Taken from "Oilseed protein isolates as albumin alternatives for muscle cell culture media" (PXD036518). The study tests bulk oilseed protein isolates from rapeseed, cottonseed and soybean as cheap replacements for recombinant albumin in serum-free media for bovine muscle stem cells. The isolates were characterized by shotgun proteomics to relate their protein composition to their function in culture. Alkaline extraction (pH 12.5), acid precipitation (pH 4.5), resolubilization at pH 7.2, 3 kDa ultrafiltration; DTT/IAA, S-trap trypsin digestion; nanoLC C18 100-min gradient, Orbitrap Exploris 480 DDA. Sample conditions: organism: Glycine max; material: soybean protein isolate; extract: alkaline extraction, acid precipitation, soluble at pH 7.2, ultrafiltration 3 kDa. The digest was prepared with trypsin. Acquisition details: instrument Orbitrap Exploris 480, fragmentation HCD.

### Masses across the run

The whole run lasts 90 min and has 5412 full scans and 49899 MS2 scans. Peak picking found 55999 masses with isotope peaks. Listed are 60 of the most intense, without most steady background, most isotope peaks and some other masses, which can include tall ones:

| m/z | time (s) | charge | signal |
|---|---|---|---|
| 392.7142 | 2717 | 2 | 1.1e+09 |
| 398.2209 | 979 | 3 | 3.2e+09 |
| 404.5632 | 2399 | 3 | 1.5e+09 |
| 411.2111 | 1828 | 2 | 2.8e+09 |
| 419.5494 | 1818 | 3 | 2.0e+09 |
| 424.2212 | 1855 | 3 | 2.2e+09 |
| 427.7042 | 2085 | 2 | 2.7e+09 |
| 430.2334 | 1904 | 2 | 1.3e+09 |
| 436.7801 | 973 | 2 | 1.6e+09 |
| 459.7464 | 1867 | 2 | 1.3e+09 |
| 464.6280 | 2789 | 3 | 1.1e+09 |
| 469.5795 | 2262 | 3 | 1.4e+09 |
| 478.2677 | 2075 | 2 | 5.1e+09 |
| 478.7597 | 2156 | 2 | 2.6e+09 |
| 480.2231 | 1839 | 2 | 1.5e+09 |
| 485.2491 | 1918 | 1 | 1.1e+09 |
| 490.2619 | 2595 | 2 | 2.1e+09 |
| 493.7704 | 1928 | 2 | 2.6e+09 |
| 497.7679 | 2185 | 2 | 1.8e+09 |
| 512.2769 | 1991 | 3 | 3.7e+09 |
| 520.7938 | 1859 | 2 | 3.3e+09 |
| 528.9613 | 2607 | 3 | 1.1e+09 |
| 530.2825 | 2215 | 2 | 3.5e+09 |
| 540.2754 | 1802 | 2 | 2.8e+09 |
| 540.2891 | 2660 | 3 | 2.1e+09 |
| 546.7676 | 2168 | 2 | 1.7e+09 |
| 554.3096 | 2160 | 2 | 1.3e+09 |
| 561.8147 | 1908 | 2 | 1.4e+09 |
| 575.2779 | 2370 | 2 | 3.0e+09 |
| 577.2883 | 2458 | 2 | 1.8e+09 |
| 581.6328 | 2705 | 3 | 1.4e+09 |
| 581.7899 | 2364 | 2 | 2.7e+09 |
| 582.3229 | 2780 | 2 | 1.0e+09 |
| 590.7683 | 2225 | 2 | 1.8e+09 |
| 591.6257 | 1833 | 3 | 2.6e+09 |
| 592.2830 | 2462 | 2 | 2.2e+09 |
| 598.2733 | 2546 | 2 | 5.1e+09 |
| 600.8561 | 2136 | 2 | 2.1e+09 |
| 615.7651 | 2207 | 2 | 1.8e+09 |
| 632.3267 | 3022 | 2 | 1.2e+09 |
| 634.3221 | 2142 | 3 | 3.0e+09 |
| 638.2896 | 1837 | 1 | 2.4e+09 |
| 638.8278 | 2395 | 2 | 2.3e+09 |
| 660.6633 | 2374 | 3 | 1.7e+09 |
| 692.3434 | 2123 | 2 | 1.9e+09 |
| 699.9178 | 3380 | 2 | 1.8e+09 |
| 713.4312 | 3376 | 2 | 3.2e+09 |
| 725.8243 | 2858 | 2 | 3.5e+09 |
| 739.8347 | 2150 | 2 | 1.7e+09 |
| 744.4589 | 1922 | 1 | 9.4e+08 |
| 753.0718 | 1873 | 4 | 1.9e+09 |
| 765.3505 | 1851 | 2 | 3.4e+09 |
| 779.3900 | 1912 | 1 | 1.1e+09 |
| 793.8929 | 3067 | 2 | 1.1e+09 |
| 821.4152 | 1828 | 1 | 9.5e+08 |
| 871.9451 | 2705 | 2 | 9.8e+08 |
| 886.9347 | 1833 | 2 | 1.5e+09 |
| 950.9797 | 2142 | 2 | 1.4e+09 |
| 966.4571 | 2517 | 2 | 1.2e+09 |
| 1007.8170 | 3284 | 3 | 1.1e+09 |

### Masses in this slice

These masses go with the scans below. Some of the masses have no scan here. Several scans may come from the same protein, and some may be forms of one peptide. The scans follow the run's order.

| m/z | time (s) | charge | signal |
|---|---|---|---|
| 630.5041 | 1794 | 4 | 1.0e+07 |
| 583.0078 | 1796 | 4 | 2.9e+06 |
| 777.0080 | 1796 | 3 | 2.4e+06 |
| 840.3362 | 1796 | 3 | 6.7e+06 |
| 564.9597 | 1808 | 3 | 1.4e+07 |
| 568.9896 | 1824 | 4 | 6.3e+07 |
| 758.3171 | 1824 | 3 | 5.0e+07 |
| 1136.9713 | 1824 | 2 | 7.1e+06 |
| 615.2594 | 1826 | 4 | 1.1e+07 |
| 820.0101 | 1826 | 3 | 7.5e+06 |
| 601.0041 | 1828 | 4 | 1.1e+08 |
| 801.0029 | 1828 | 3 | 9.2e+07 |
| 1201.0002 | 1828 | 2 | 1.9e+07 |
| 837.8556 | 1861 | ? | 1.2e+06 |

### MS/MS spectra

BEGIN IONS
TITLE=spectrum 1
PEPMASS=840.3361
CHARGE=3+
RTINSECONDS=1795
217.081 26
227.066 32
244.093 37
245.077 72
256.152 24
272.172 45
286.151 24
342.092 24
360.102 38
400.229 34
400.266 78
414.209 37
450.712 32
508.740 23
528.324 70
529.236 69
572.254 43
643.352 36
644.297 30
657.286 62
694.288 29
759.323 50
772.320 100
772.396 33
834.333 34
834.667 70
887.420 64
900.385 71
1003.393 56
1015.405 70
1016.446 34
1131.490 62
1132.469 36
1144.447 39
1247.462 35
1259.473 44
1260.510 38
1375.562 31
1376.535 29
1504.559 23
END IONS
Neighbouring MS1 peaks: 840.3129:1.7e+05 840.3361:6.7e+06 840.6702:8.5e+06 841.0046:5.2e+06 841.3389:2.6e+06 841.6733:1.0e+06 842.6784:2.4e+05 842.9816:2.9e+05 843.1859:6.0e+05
Proposed peptide: REQDQDQDEDEDEDEDQPRK - firm
Source protein: Glycinin G4 (GY4, P02858)
What each peak is: 217.08 DE-CO internal | 227.07 DE-H2O internal | 244.09 QD internal | 245.08 DE internal | 256.15 y_4-NH3²⁺ | 286.15 b_2 | 342.09 DED-H2O internal | 360.10 DED internal | 400.27 y_3 | 414.21 b_3 | 508.74 y_8²⁺ | 528.32 y_4 | 529.24 b_4 | 643.35 y_5 | 772.32 b_6 | 772.40 y_6 | 834.33 parent-H2O³⁺ | 834.67 parent-NH3³⁺ | 887.42 y_7 | 900.39 b_7 | 1015.41 b_8 | 1131.49 y_9 | 1144.45 b_9 | 1259.47 b_10 | 1375.56 y_11

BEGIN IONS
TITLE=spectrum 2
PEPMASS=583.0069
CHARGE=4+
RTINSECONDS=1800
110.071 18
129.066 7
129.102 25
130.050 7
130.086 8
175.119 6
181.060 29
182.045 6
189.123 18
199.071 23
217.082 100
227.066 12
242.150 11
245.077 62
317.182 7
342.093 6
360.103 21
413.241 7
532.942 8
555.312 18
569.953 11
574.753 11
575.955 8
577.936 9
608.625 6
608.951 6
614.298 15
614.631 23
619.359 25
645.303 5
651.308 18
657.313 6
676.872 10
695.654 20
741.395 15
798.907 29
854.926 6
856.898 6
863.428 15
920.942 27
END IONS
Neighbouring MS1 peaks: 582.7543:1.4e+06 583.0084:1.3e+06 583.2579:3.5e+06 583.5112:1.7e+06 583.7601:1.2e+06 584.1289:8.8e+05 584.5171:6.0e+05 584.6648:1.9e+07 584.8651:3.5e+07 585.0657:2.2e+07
Proposed peptide: DEDEDEDEDKPRPSRPSQGK - good
Source protein: Glycinin G4 (GY4, P02858)
What each peak is: 129.10 y_1-H2O | 130.09 y_1-NH3 | 217.08 a_2 | 227.07 b_2-H2O | 245.08 b_2 | 342.09 b_3-H2O | 360.10 b_3 | 413.24 y_11³⁺ | 532.94 y_14³⁺ | 555.31 y_10²⁺ | 575.96 y_15³⁺ | 614.30 y_16³⁺ | 614.63 y_16³⁺ M+1 | 619.36 y_11²⁺ | 657.31 y_17³⁺ | 676.87 y_12²⁺ | 695.65 y_18³⁺ | 741.40 y_13²⁺ | 798.91 y_14²⁺ | 863.43 y_15²⁺ | 920.94 y_16²⁺

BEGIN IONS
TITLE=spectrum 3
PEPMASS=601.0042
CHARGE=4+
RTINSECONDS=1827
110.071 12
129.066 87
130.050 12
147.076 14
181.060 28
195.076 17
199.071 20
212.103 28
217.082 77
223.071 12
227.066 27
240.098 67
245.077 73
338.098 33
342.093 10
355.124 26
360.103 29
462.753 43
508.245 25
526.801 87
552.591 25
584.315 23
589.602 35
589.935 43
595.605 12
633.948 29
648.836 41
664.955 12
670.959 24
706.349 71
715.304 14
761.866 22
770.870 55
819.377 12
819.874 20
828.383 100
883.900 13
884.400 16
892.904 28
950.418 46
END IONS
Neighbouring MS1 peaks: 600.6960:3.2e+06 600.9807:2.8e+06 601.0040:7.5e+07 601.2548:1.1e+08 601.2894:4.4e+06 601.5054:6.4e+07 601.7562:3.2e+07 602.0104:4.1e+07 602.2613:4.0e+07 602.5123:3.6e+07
Proposed peptide: EQDEDEDEDEDKPRPSRPSQ - firm
Source protein: Glycinin G4 (GY4, P02858)
What each peak is: 129.07 y_1-H2O | 130.05 y_1-NH3 | 147.08 y_1 | 217.08 y_2-NH3 | 227.07 DE-H2O internal | 240.10 b_2-H2O | 245.08 DE internal | 342.09 DED-H2O internal | 355.12 b_3-H2O | 360.10 DED internal | 462.75 y_8²⁺ | 526.80 y_9²⁺ | 552.59 y_14³⁺ | 584.32 y_10²⁺ | 595.61 y_15³⁺ | 633.95 y_16³⁺ | 648.84 y_11²⁺ | 706.35 y_12²⁺ | 715.30 y_18³⁺ | 761.87 y_13-H2O²⁺ | 770.87 y_13²⁺ | 819.38 y_14-H2O²⁺ | 819.87 y_14-NH3²⁺ | 828.38 y_14²⁺ | 883.90 y_15-H2O²⁺ | 884.40 y_15-NH3²⁺ | 892.90 y_15²⁺ | 950.42 y_16²⁺

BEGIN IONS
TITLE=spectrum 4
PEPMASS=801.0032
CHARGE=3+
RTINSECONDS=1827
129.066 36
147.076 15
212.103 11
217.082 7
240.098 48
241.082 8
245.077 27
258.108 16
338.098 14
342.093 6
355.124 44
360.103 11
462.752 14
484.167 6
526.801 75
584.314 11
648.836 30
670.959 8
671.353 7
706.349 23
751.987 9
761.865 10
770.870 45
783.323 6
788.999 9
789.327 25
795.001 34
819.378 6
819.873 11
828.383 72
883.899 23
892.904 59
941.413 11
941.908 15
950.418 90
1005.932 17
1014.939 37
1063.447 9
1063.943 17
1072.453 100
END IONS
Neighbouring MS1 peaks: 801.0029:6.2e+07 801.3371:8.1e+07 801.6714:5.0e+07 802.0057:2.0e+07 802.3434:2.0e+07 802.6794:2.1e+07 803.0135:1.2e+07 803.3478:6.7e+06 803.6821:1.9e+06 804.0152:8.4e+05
Same neutral mass as scan 3, at another charge and at about the same time. Shared peaks include scan 3's y_9²⁺, y_10²⁺, y_11²⁺, y_12²⁺, y_13²⁺, y_14²⁺, y_15²⁺ and y_16²⁺.
Proposed peptide: EQDEDEDEDEDKPRPSRPSQ - firm
Source protein: Glycinin G4 (GY4, P02858)
What each peak is: 129.07 y_1-H2O | 147.08 y_1 | 217.08 y_2-NH3 | 240.10 b_2-H2O | 241.08 b_2-NH3 | 245.08 DE internal | 258.11 b_2 | 342.09 DED-H2O internal | 355.12 b_3-H2O | 360.10 DED internal | 462.75 y_8²⁺ | 484.17 b_4-H2O | 526.80 y_9²⁺ | 584.31 y_10²⁺ | 648.84 y_11²⁺ | 706.35 y_12²⁺ | 761.87 y_13-H2O²⁺ | 770.87 y_13²⁺ | 795.00 parent-H2O³⁺ | 819.38 y_14-H2O²⁺ | 819.87 y_14-NH3²⁺ | 828.38 y_14²⁺ | 883.90 y_15-H2O²⁺ | 892.90 y_15²⁺ | 941.41 y_16-H2O²⁺ | 941.91 y_16-NH3²⁺ | 950.42 y_16²⁺ | 1005.93 y_17-H2O²⁺ | 1014.94 y_17²⁺ | 1063.45 y_18-H2O²⁺ | 1063.94 y_18-NH3²⁺ | 1072.45 y_18²⁺

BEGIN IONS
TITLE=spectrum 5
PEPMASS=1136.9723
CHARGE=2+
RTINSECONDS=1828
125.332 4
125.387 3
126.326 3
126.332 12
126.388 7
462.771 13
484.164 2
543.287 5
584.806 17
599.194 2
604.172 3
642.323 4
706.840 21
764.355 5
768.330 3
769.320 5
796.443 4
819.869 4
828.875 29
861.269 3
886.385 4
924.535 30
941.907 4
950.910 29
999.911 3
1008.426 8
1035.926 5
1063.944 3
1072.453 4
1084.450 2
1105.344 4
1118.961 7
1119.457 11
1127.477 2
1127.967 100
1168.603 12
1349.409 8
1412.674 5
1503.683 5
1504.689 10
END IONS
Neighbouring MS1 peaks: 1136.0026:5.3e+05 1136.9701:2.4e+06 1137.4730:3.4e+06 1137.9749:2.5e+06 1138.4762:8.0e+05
Compared with scan 3, the neutral mass is about 128.06 Da lighter. Moved by the same mass, divided by the ion's charge: that scan's y_11²⁺ to 584.81 (y_10²⁺ here), y_12²⁺ to 642.32 (y_11²⁺ here), y_13²⁺ to 706.84 (y_12²⁺ here), y_14²⁺ to 764.36 (y_13²⁺ here), y_15²⁺ to 828.88 (y_14²⁺ here).
Proposed peptide: EQDEDEDEDEDKPRPSRPS - firm
Source protein: Glycinin G4 (GY4, P02858)
What each peak is: 484.16 b_4-H2O | 543.29 y_5 | 584.81 y_10²⁺ | 599.19 b_5-H2O | 642.32 y_11²⁺ | 706.84 y_12²⁺ | 764.36 y_13²⁺ | 796.44 y_7 | 819.87 y_14-H2O²⁺ | 828.88 y_14²⁺ | 861.27 b_7 | 886.39 y_15²⁺ | 924.54 y_8 | 941.91 y_16-H2O²⁺ | 950.91 y_16²⁺ | 999.91 y_17-NH3²⁺ | 1008.43 y_17²⁺ | 1035.93 b_17²⁺ | 1063.94 y_18-NH3²⁺ | 1072.45 y_18²⁺ | 1084.45 b_18²⁺ | 1105.34 b_9 | 1127.97 parent-H2O²⁺ | 1168.60 y_10 | 1349.41 b_11 | 1412.67 y_12

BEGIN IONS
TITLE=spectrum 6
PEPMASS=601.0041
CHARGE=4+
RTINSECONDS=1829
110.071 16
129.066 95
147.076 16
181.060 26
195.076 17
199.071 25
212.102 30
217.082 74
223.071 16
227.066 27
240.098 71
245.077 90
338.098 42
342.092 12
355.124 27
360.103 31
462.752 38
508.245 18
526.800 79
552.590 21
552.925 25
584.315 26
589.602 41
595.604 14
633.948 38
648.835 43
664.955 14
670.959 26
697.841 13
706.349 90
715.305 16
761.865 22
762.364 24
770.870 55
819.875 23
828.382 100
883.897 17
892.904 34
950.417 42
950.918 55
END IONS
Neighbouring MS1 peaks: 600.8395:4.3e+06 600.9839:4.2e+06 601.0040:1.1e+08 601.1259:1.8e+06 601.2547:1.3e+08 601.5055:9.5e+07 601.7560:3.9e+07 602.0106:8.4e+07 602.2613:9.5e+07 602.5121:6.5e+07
The same precursor as scan 3 and at about the same time. Recurring here: that scan's y_13²⁺, y_14²⁺, y_14³⁺, y_15²⁺, y_15³⁺, y_16²⁺, y_16³⁺ and y_18³⁺.
Proposed peptide: EQDEDEDEDEDKPRPSRPSQ - firm
Source protein: Glycinin G4 (GY4, P02858)
What each peak is: 129.07 y_1-H2O | 147.08 y_1 | 217.08 y_2-NH3 | 227.07 DE-H2O internal | 240.10 b_2-H2O | 245.08 DE internal | 342.09 DED-H2O internal | 355.12 b_3-H2O | 360.10 DED internal | 462.75 y_8²⁺ | 526.80 y_9²⁺ | 552.59 y_14³⁺ | 552.93 y_14³⁺ M+1 | 584.32 y_10²⁺ | 595.60 y_15³⁺ | 633.95 y_16³⁺ | 648.84 y_11²⁺ | 697.84 y_12-NH3²⁺ | 706.35 y_12²⁺ | 715.31 y_18³⁺ | 761.87 y_13-H2O²⁺ | 762.36 y_13-H2O²⁺ M+1 | 770.87 y_13²⁺ | 819.88 y_14-NH3²⁺ | 828.38 y_14²⁺ | 883.90 y_15-H2O²⁺ | 892.90 y_15²⁺ | 950.42 y_16²⁺ | 950.92 y_16²⁺ M+1

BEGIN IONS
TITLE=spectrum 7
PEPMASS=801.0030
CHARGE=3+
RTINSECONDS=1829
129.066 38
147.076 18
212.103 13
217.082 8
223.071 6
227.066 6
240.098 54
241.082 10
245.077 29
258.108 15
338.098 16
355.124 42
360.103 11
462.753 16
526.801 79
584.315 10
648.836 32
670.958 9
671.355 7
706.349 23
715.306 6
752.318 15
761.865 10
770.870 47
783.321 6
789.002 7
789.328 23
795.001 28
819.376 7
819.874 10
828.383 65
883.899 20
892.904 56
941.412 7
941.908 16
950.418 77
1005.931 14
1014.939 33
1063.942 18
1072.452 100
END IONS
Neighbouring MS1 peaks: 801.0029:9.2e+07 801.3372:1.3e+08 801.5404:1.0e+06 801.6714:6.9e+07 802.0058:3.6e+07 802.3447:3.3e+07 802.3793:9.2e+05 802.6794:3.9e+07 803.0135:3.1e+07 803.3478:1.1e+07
The same neutral mass as scan 6, at another charge and at about the same time. The peaks in common include that scan's y_10²⁺, y_11²⁺, y_12²⁺, y_13²⁺, y_14²⁺, y_15²⁺, y_16²⁺ and y_18³⁺.
Proposed peptide: EQDEDEDEDEDKPRPSRPSQ - firm
Source protein: Glycinin G4 (GY4, P02858)
What each peak is: 129.07 y_1-H2O | 147.08 y_1 | 217.08 y_2-NH3 | 227.07 DE-H2O internal | 240.10 b_2-H2O | 241.08 b_2-NH3 | 245.08 DE internal | 258.11 b_2 | 355.12 b_3-H2O | 360.10 DED internal | 462.75 y_8²⁺ | 526.80 y_9²⁺ | 584.32 y_10²⁺ | 648.84 y_11²⁺ | 706.35 y_12²⁺ | 715.31 y_18³⁺ | 761.87 y_13-H2O²⁺ | 770.87 y_13²⁺ | 795.00 parent-H2O³⁺ | 819.38 y_14-H2O²⁺ | 819.87 y_14-NH3²⁺ | 828.38 y_14²⁺ | 883.90 y_15-H2O²⁺ | 892.90 y_15²⁺ | 941.41 y_16-H2O²⁺ | 941.91 y_16-NH3²⁺ | 950.42 y_16²⁺ | 1005.93 y_17-H2O²⁺ | 1014.94 y_17²⁺ | 1063.94 y_18-NH3²⁺ | 1072.45 y_18²⁺

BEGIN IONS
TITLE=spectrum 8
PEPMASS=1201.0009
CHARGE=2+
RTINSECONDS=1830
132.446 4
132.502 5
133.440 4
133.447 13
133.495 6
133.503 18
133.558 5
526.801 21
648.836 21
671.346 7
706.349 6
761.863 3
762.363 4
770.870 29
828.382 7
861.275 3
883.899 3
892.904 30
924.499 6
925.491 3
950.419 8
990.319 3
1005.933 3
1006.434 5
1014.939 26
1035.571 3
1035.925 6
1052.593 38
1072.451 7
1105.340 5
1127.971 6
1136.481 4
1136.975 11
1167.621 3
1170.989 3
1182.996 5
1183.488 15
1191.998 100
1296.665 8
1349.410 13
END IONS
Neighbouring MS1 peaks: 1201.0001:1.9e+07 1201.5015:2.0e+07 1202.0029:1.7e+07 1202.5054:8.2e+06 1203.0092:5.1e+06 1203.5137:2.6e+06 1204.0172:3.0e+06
The same neutral mass as scan 6, at another charge and at about the same time. Shared peaks include scan 6's y_11²⁺, y_12²⁺, y_13²⁺, y_14²⁺, y_15²⁺ and y_16²⁺.
Proposed peptide: EQDEDEDEDEDKPRPSRPSQ - firm
Source protein: Glycinin G4 (GY4, P02858)
What each peak is: 648.84 y_11²⁺ | 671.35 y_6 | 706.35 y_12²⁺ | 761.86 y_13-H2O²⁺ | 762.36 y_13-NH3²⁺ | 770.87 y_13²⁺ | 828.38 y_14²⁺ | 861.28 b_7 | 883.90 y_15-H2O²⁺ | 892.90 y_15²⁺ | 924.50 y_8 | 950.42 y_16²⁺ | 990.32 b_8 | 1005.93 y_17-H2O²⁺ | 1006.43 y_17-NH3²⁺ | 1014.94 y_17²⁺ | 1035.57 y_9-NH3 | 1035.93 b_17²⁺ | 1052.59 y_9 | 1072.45 y_18²⁺ | 1105.34 b_9 | 1127.97 b_19²⁺ | 1136.48 y_19²⁺ | 1167.62 y_10 | 1192.00 parent-H2O²⁺ | 1296.67 y_11 | 1349.41 b_11

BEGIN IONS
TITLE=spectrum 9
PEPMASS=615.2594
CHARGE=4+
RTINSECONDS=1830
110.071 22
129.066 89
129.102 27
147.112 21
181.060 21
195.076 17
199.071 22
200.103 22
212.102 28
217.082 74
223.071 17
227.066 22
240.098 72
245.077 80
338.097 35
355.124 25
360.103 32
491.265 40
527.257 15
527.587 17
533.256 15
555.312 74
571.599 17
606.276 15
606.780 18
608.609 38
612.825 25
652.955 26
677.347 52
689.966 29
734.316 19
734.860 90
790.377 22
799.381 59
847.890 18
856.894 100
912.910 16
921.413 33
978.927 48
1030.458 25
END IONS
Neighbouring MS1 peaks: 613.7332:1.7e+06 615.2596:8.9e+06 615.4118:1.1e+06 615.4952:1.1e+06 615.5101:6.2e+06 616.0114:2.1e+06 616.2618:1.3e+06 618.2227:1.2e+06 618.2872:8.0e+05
Against scan 4, this peptide measures about 57.02 Da heavier. Shifted by that mass, divided by the ion's charge: scan 4's y_8²⁺ to 491.27 (y_9²⁺ here), y_9²⁺ to 555.31 (y_10²⁺ here), y_10²⁺ to 612.83 (y_11²⁺ here), y_11²⁺ to 677.35 (y_12²⁺ here), y_12²⁺ to 734.86 (y_13²⁺ here).
Proposed peptide: EQDEDEDEDEDKPRPSRPSQG - firm
Source protein: Glycinin G4 (GY4, P02858)
What each peak is: 217.08 DE-CO internal | 227.07 DE-H2O internal | 240.10 b_2-H2O | 245.08 DE internal | 355.12 b_3-H2O | 360.10 DED internal | 491.27 y_9²⁺ | 527.26 y_5-NH3 | 533.26 y_14³⁺ | 555.31 y_10²⁺ | 571.60 y_15³⁺ | 612.83 y_11²⁺ | 652.96 y_17³⁺ | 677.35 y_12²⁺ | 734.32 y_19³⁺ | 734.86 y_13²⁺ | 790.38 y_14-H2O²⁺ | 799.38 y_14²⁺ | 847.89 y_15-H2O²⁺ | 856.89 y_15²⁺ | 912.91 y_16-NH3²⁺ | 921.41 y_16²⁺ | 978.93 y_17²⁺

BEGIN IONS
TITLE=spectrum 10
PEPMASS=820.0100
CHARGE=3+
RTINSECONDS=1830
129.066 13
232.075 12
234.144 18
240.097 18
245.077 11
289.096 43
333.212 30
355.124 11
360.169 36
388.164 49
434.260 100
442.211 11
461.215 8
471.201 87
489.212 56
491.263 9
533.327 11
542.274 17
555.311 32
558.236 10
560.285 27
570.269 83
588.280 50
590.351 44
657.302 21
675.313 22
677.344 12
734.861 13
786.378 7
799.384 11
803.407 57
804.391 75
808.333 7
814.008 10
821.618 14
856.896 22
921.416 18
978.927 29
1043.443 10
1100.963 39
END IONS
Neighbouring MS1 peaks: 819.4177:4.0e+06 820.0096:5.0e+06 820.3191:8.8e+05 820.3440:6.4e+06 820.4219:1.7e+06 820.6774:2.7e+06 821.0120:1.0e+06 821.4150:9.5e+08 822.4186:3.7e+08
Same neutral mass as scan 9, at another charge and at about the same time. The peaks in common include that scan's y_9²⁺, y_10²⁺, y_12²⁺, y_13²⁺, y_14²⁺, y_15²⁺, y_16²⁺ and y_17²⁺.
Proposed peptide: EQDEDEDEDEDKPRPSRPSQG - firm
Source protein: Glycinin G4 (GY4, P02858)
What each peak is: 240.10 b_2-H2O | 355.12 b_3-H2O | 491.26 y_9²⁺ | 555.31 y_10²⁺ | 677.34 y_12²⁺ | 734.86 y_13²⁺ | 799.38 y_14²⁺ | 814.01 parent-H2O³⁺ | 856.90 y_15²⁺ | 921.42 y_16²⁺ | 978.93 y_17²⁺ | 1043.44 y_18²⁺ | 1100.96 y_19²⁺

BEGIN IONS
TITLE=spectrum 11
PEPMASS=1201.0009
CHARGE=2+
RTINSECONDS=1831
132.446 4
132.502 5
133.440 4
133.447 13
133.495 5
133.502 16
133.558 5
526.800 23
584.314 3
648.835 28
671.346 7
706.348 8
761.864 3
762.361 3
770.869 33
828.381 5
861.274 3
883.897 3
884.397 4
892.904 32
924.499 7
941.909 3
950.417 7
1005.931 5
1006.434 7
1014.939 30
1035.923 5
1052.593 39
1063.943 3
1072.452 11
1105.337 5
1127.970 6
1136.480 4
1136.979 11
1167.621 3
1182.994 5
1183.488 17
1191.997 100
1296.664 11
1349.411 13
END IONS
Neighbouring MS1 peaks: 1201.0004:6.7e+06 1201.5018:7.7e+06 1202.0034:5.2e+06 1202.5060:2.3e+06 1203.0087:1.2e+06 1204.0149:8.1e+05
Same precursor as scan 8 and at about the same time. The peaks in common include scan 8's y_12²⁺, y_13²⁺, y_14²⁺, y_15²⁺, y_16²⁺, y_17²⁺, y_18²⁺ and y_19²⁺.
Proposed peptide: EQDEDEDEDEDKPRPSRPSQ - firm
Source protein: Glycinin G4 (GY4, P02858)
What each peak is: 584.31 y_10²⁺ | 648.84 y_11²⁺ | 671.35 y_6 | 706.35 y_12²⁺ | 761.86 y_13-H2O²⁺ | 762.36 y_13-NH3²⁺ | 770.87 y_13²⁺ | 828.38 y_14²⁺ | 861.27 b_7 | 883.90 y_15-H2O²⁺ | 884.40 y_15-NH3²⁺ | 892.90 y_15²⁺ | 924.50 y_8 | 941.91 y_16-NH3²⁺ | 950.42 y_16²⁺ | 1005.93 y_17-H2O²⁺ | 1006.43 y_17-NH3²⁺ | 1014.94 y_17²⁺ | 1035.92 b_17²⁺ | 1052.59 y_9 | 1063.94 y_18-NH3²⁺ | 1072.45 y_18²⁺ | 1105.34 b_9 | 1127.97 b_19²⁺ | 1136.48 y_19²⁺ | 1136.98 y_19²⁺ M+1 | 1167.62 y_10 | 1192.00 parent-H2O²⁺ | 1296.66 y_11 | 1349.41 b_11

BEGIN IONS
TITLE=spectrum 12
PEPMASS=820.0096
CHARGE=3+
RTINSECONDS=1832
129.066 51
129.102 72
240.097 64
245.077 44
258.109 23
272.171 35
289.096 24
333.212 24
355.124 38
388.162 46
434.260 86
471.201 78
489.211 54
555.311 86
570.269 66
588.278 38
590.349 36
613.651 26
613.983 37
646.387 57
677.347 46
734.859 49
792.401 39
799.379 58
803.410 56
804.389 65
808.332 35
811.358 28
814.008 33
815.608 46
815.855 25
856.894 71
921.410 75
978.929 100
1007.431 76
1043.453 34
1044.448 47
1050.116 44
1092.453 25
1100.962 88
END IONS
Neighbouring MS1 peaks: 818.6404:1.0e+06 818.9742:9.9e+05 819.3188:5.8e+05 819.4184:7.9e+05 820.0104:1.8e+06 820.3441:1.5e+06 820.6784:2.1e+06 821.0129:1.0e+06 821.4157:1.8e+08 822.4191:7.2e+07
Same precursor as scan 10 and at about the same time. Recurring here: scan 10's y_12²⁺, y_13²⁺, y_14²⁺, y_15²⁺, y_16²⁺, y_17²⁺, y_18²⁺ and y_19²⁺.
Proposed peptide: EQDEDEDEDEDKPRPSRPSQG - good
Source protein: Glycinin G4 (GY4, P02858)
What each peak is: 240.10 b_2-H2O | 258.11 b_2 | 355.12 b_3-H2O | 555.31 y_10²⁺ | 677.35 y_12²⁺ | 734.86 y_13²⁺ | 799.38 y_14²⁺ | 814.01 parent-H2O³⁺ | 856.89 y_15²⁺ | 921.41 y_16²⁺ | 978.93 y_17²⁺ | 1043.45 y_18²⁺ | 1092.45 y_19-NH3²⁺ | 1100.96 y_19²⁺

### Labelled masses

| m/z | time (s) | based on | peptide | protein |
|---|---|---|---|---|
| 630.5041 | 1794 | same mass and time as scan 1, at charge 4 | REQDQDQDEDEDEDEDQPRK | GY4 |
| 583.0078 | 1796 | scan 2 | DEDEDEDEDKPRPSRPSQGK | GY4 |
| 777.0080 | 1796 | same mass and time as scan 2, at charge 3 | DEDEDEDEDKPRPSRPSQGK | GY4 |
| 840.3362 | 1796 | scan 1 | REQDQDQDEDEDEDEDQPRK | GY4 |
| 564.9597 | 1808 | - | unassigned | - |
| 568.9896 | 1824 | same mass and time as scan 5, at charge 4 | EQDEDEDEDEDKPRPSRPS | GY4 |
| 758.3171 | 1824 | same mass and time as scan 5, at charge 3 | EQDEDEDEDEDKPRPSRPS | GY4 |
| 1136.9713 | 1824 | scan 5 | EQDEDEDEDEDKPRPSRPS | GY4 |
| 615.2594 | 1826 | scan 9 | EQDEDEDEDEDKPRPSRPSQG | GY4 |
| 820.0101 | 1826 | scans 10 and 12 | EQDEDEDEDEDKPRPSRPSQG | GY4 |
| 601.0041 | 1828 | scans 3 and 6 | EQDEDEDEDEDKPRPSRPSQ | GY4 |
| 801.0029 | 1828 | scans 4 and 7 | EQDEDEDEDEDKPRPSRPSQ | GY4 |
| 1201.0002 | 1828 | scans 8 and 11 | EQDEDEDEDEDKPRPSRPSQ | GY4 |
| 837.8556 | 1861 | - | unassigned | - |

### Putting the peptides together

- Scans 1, 2, 3, 4, 5, 6, 7, 8, 9, 10, 11 and 12: 5 peptides of Glycinin G4 (GY4, P02858). These scans cover residues 309-350 of its 563 residues.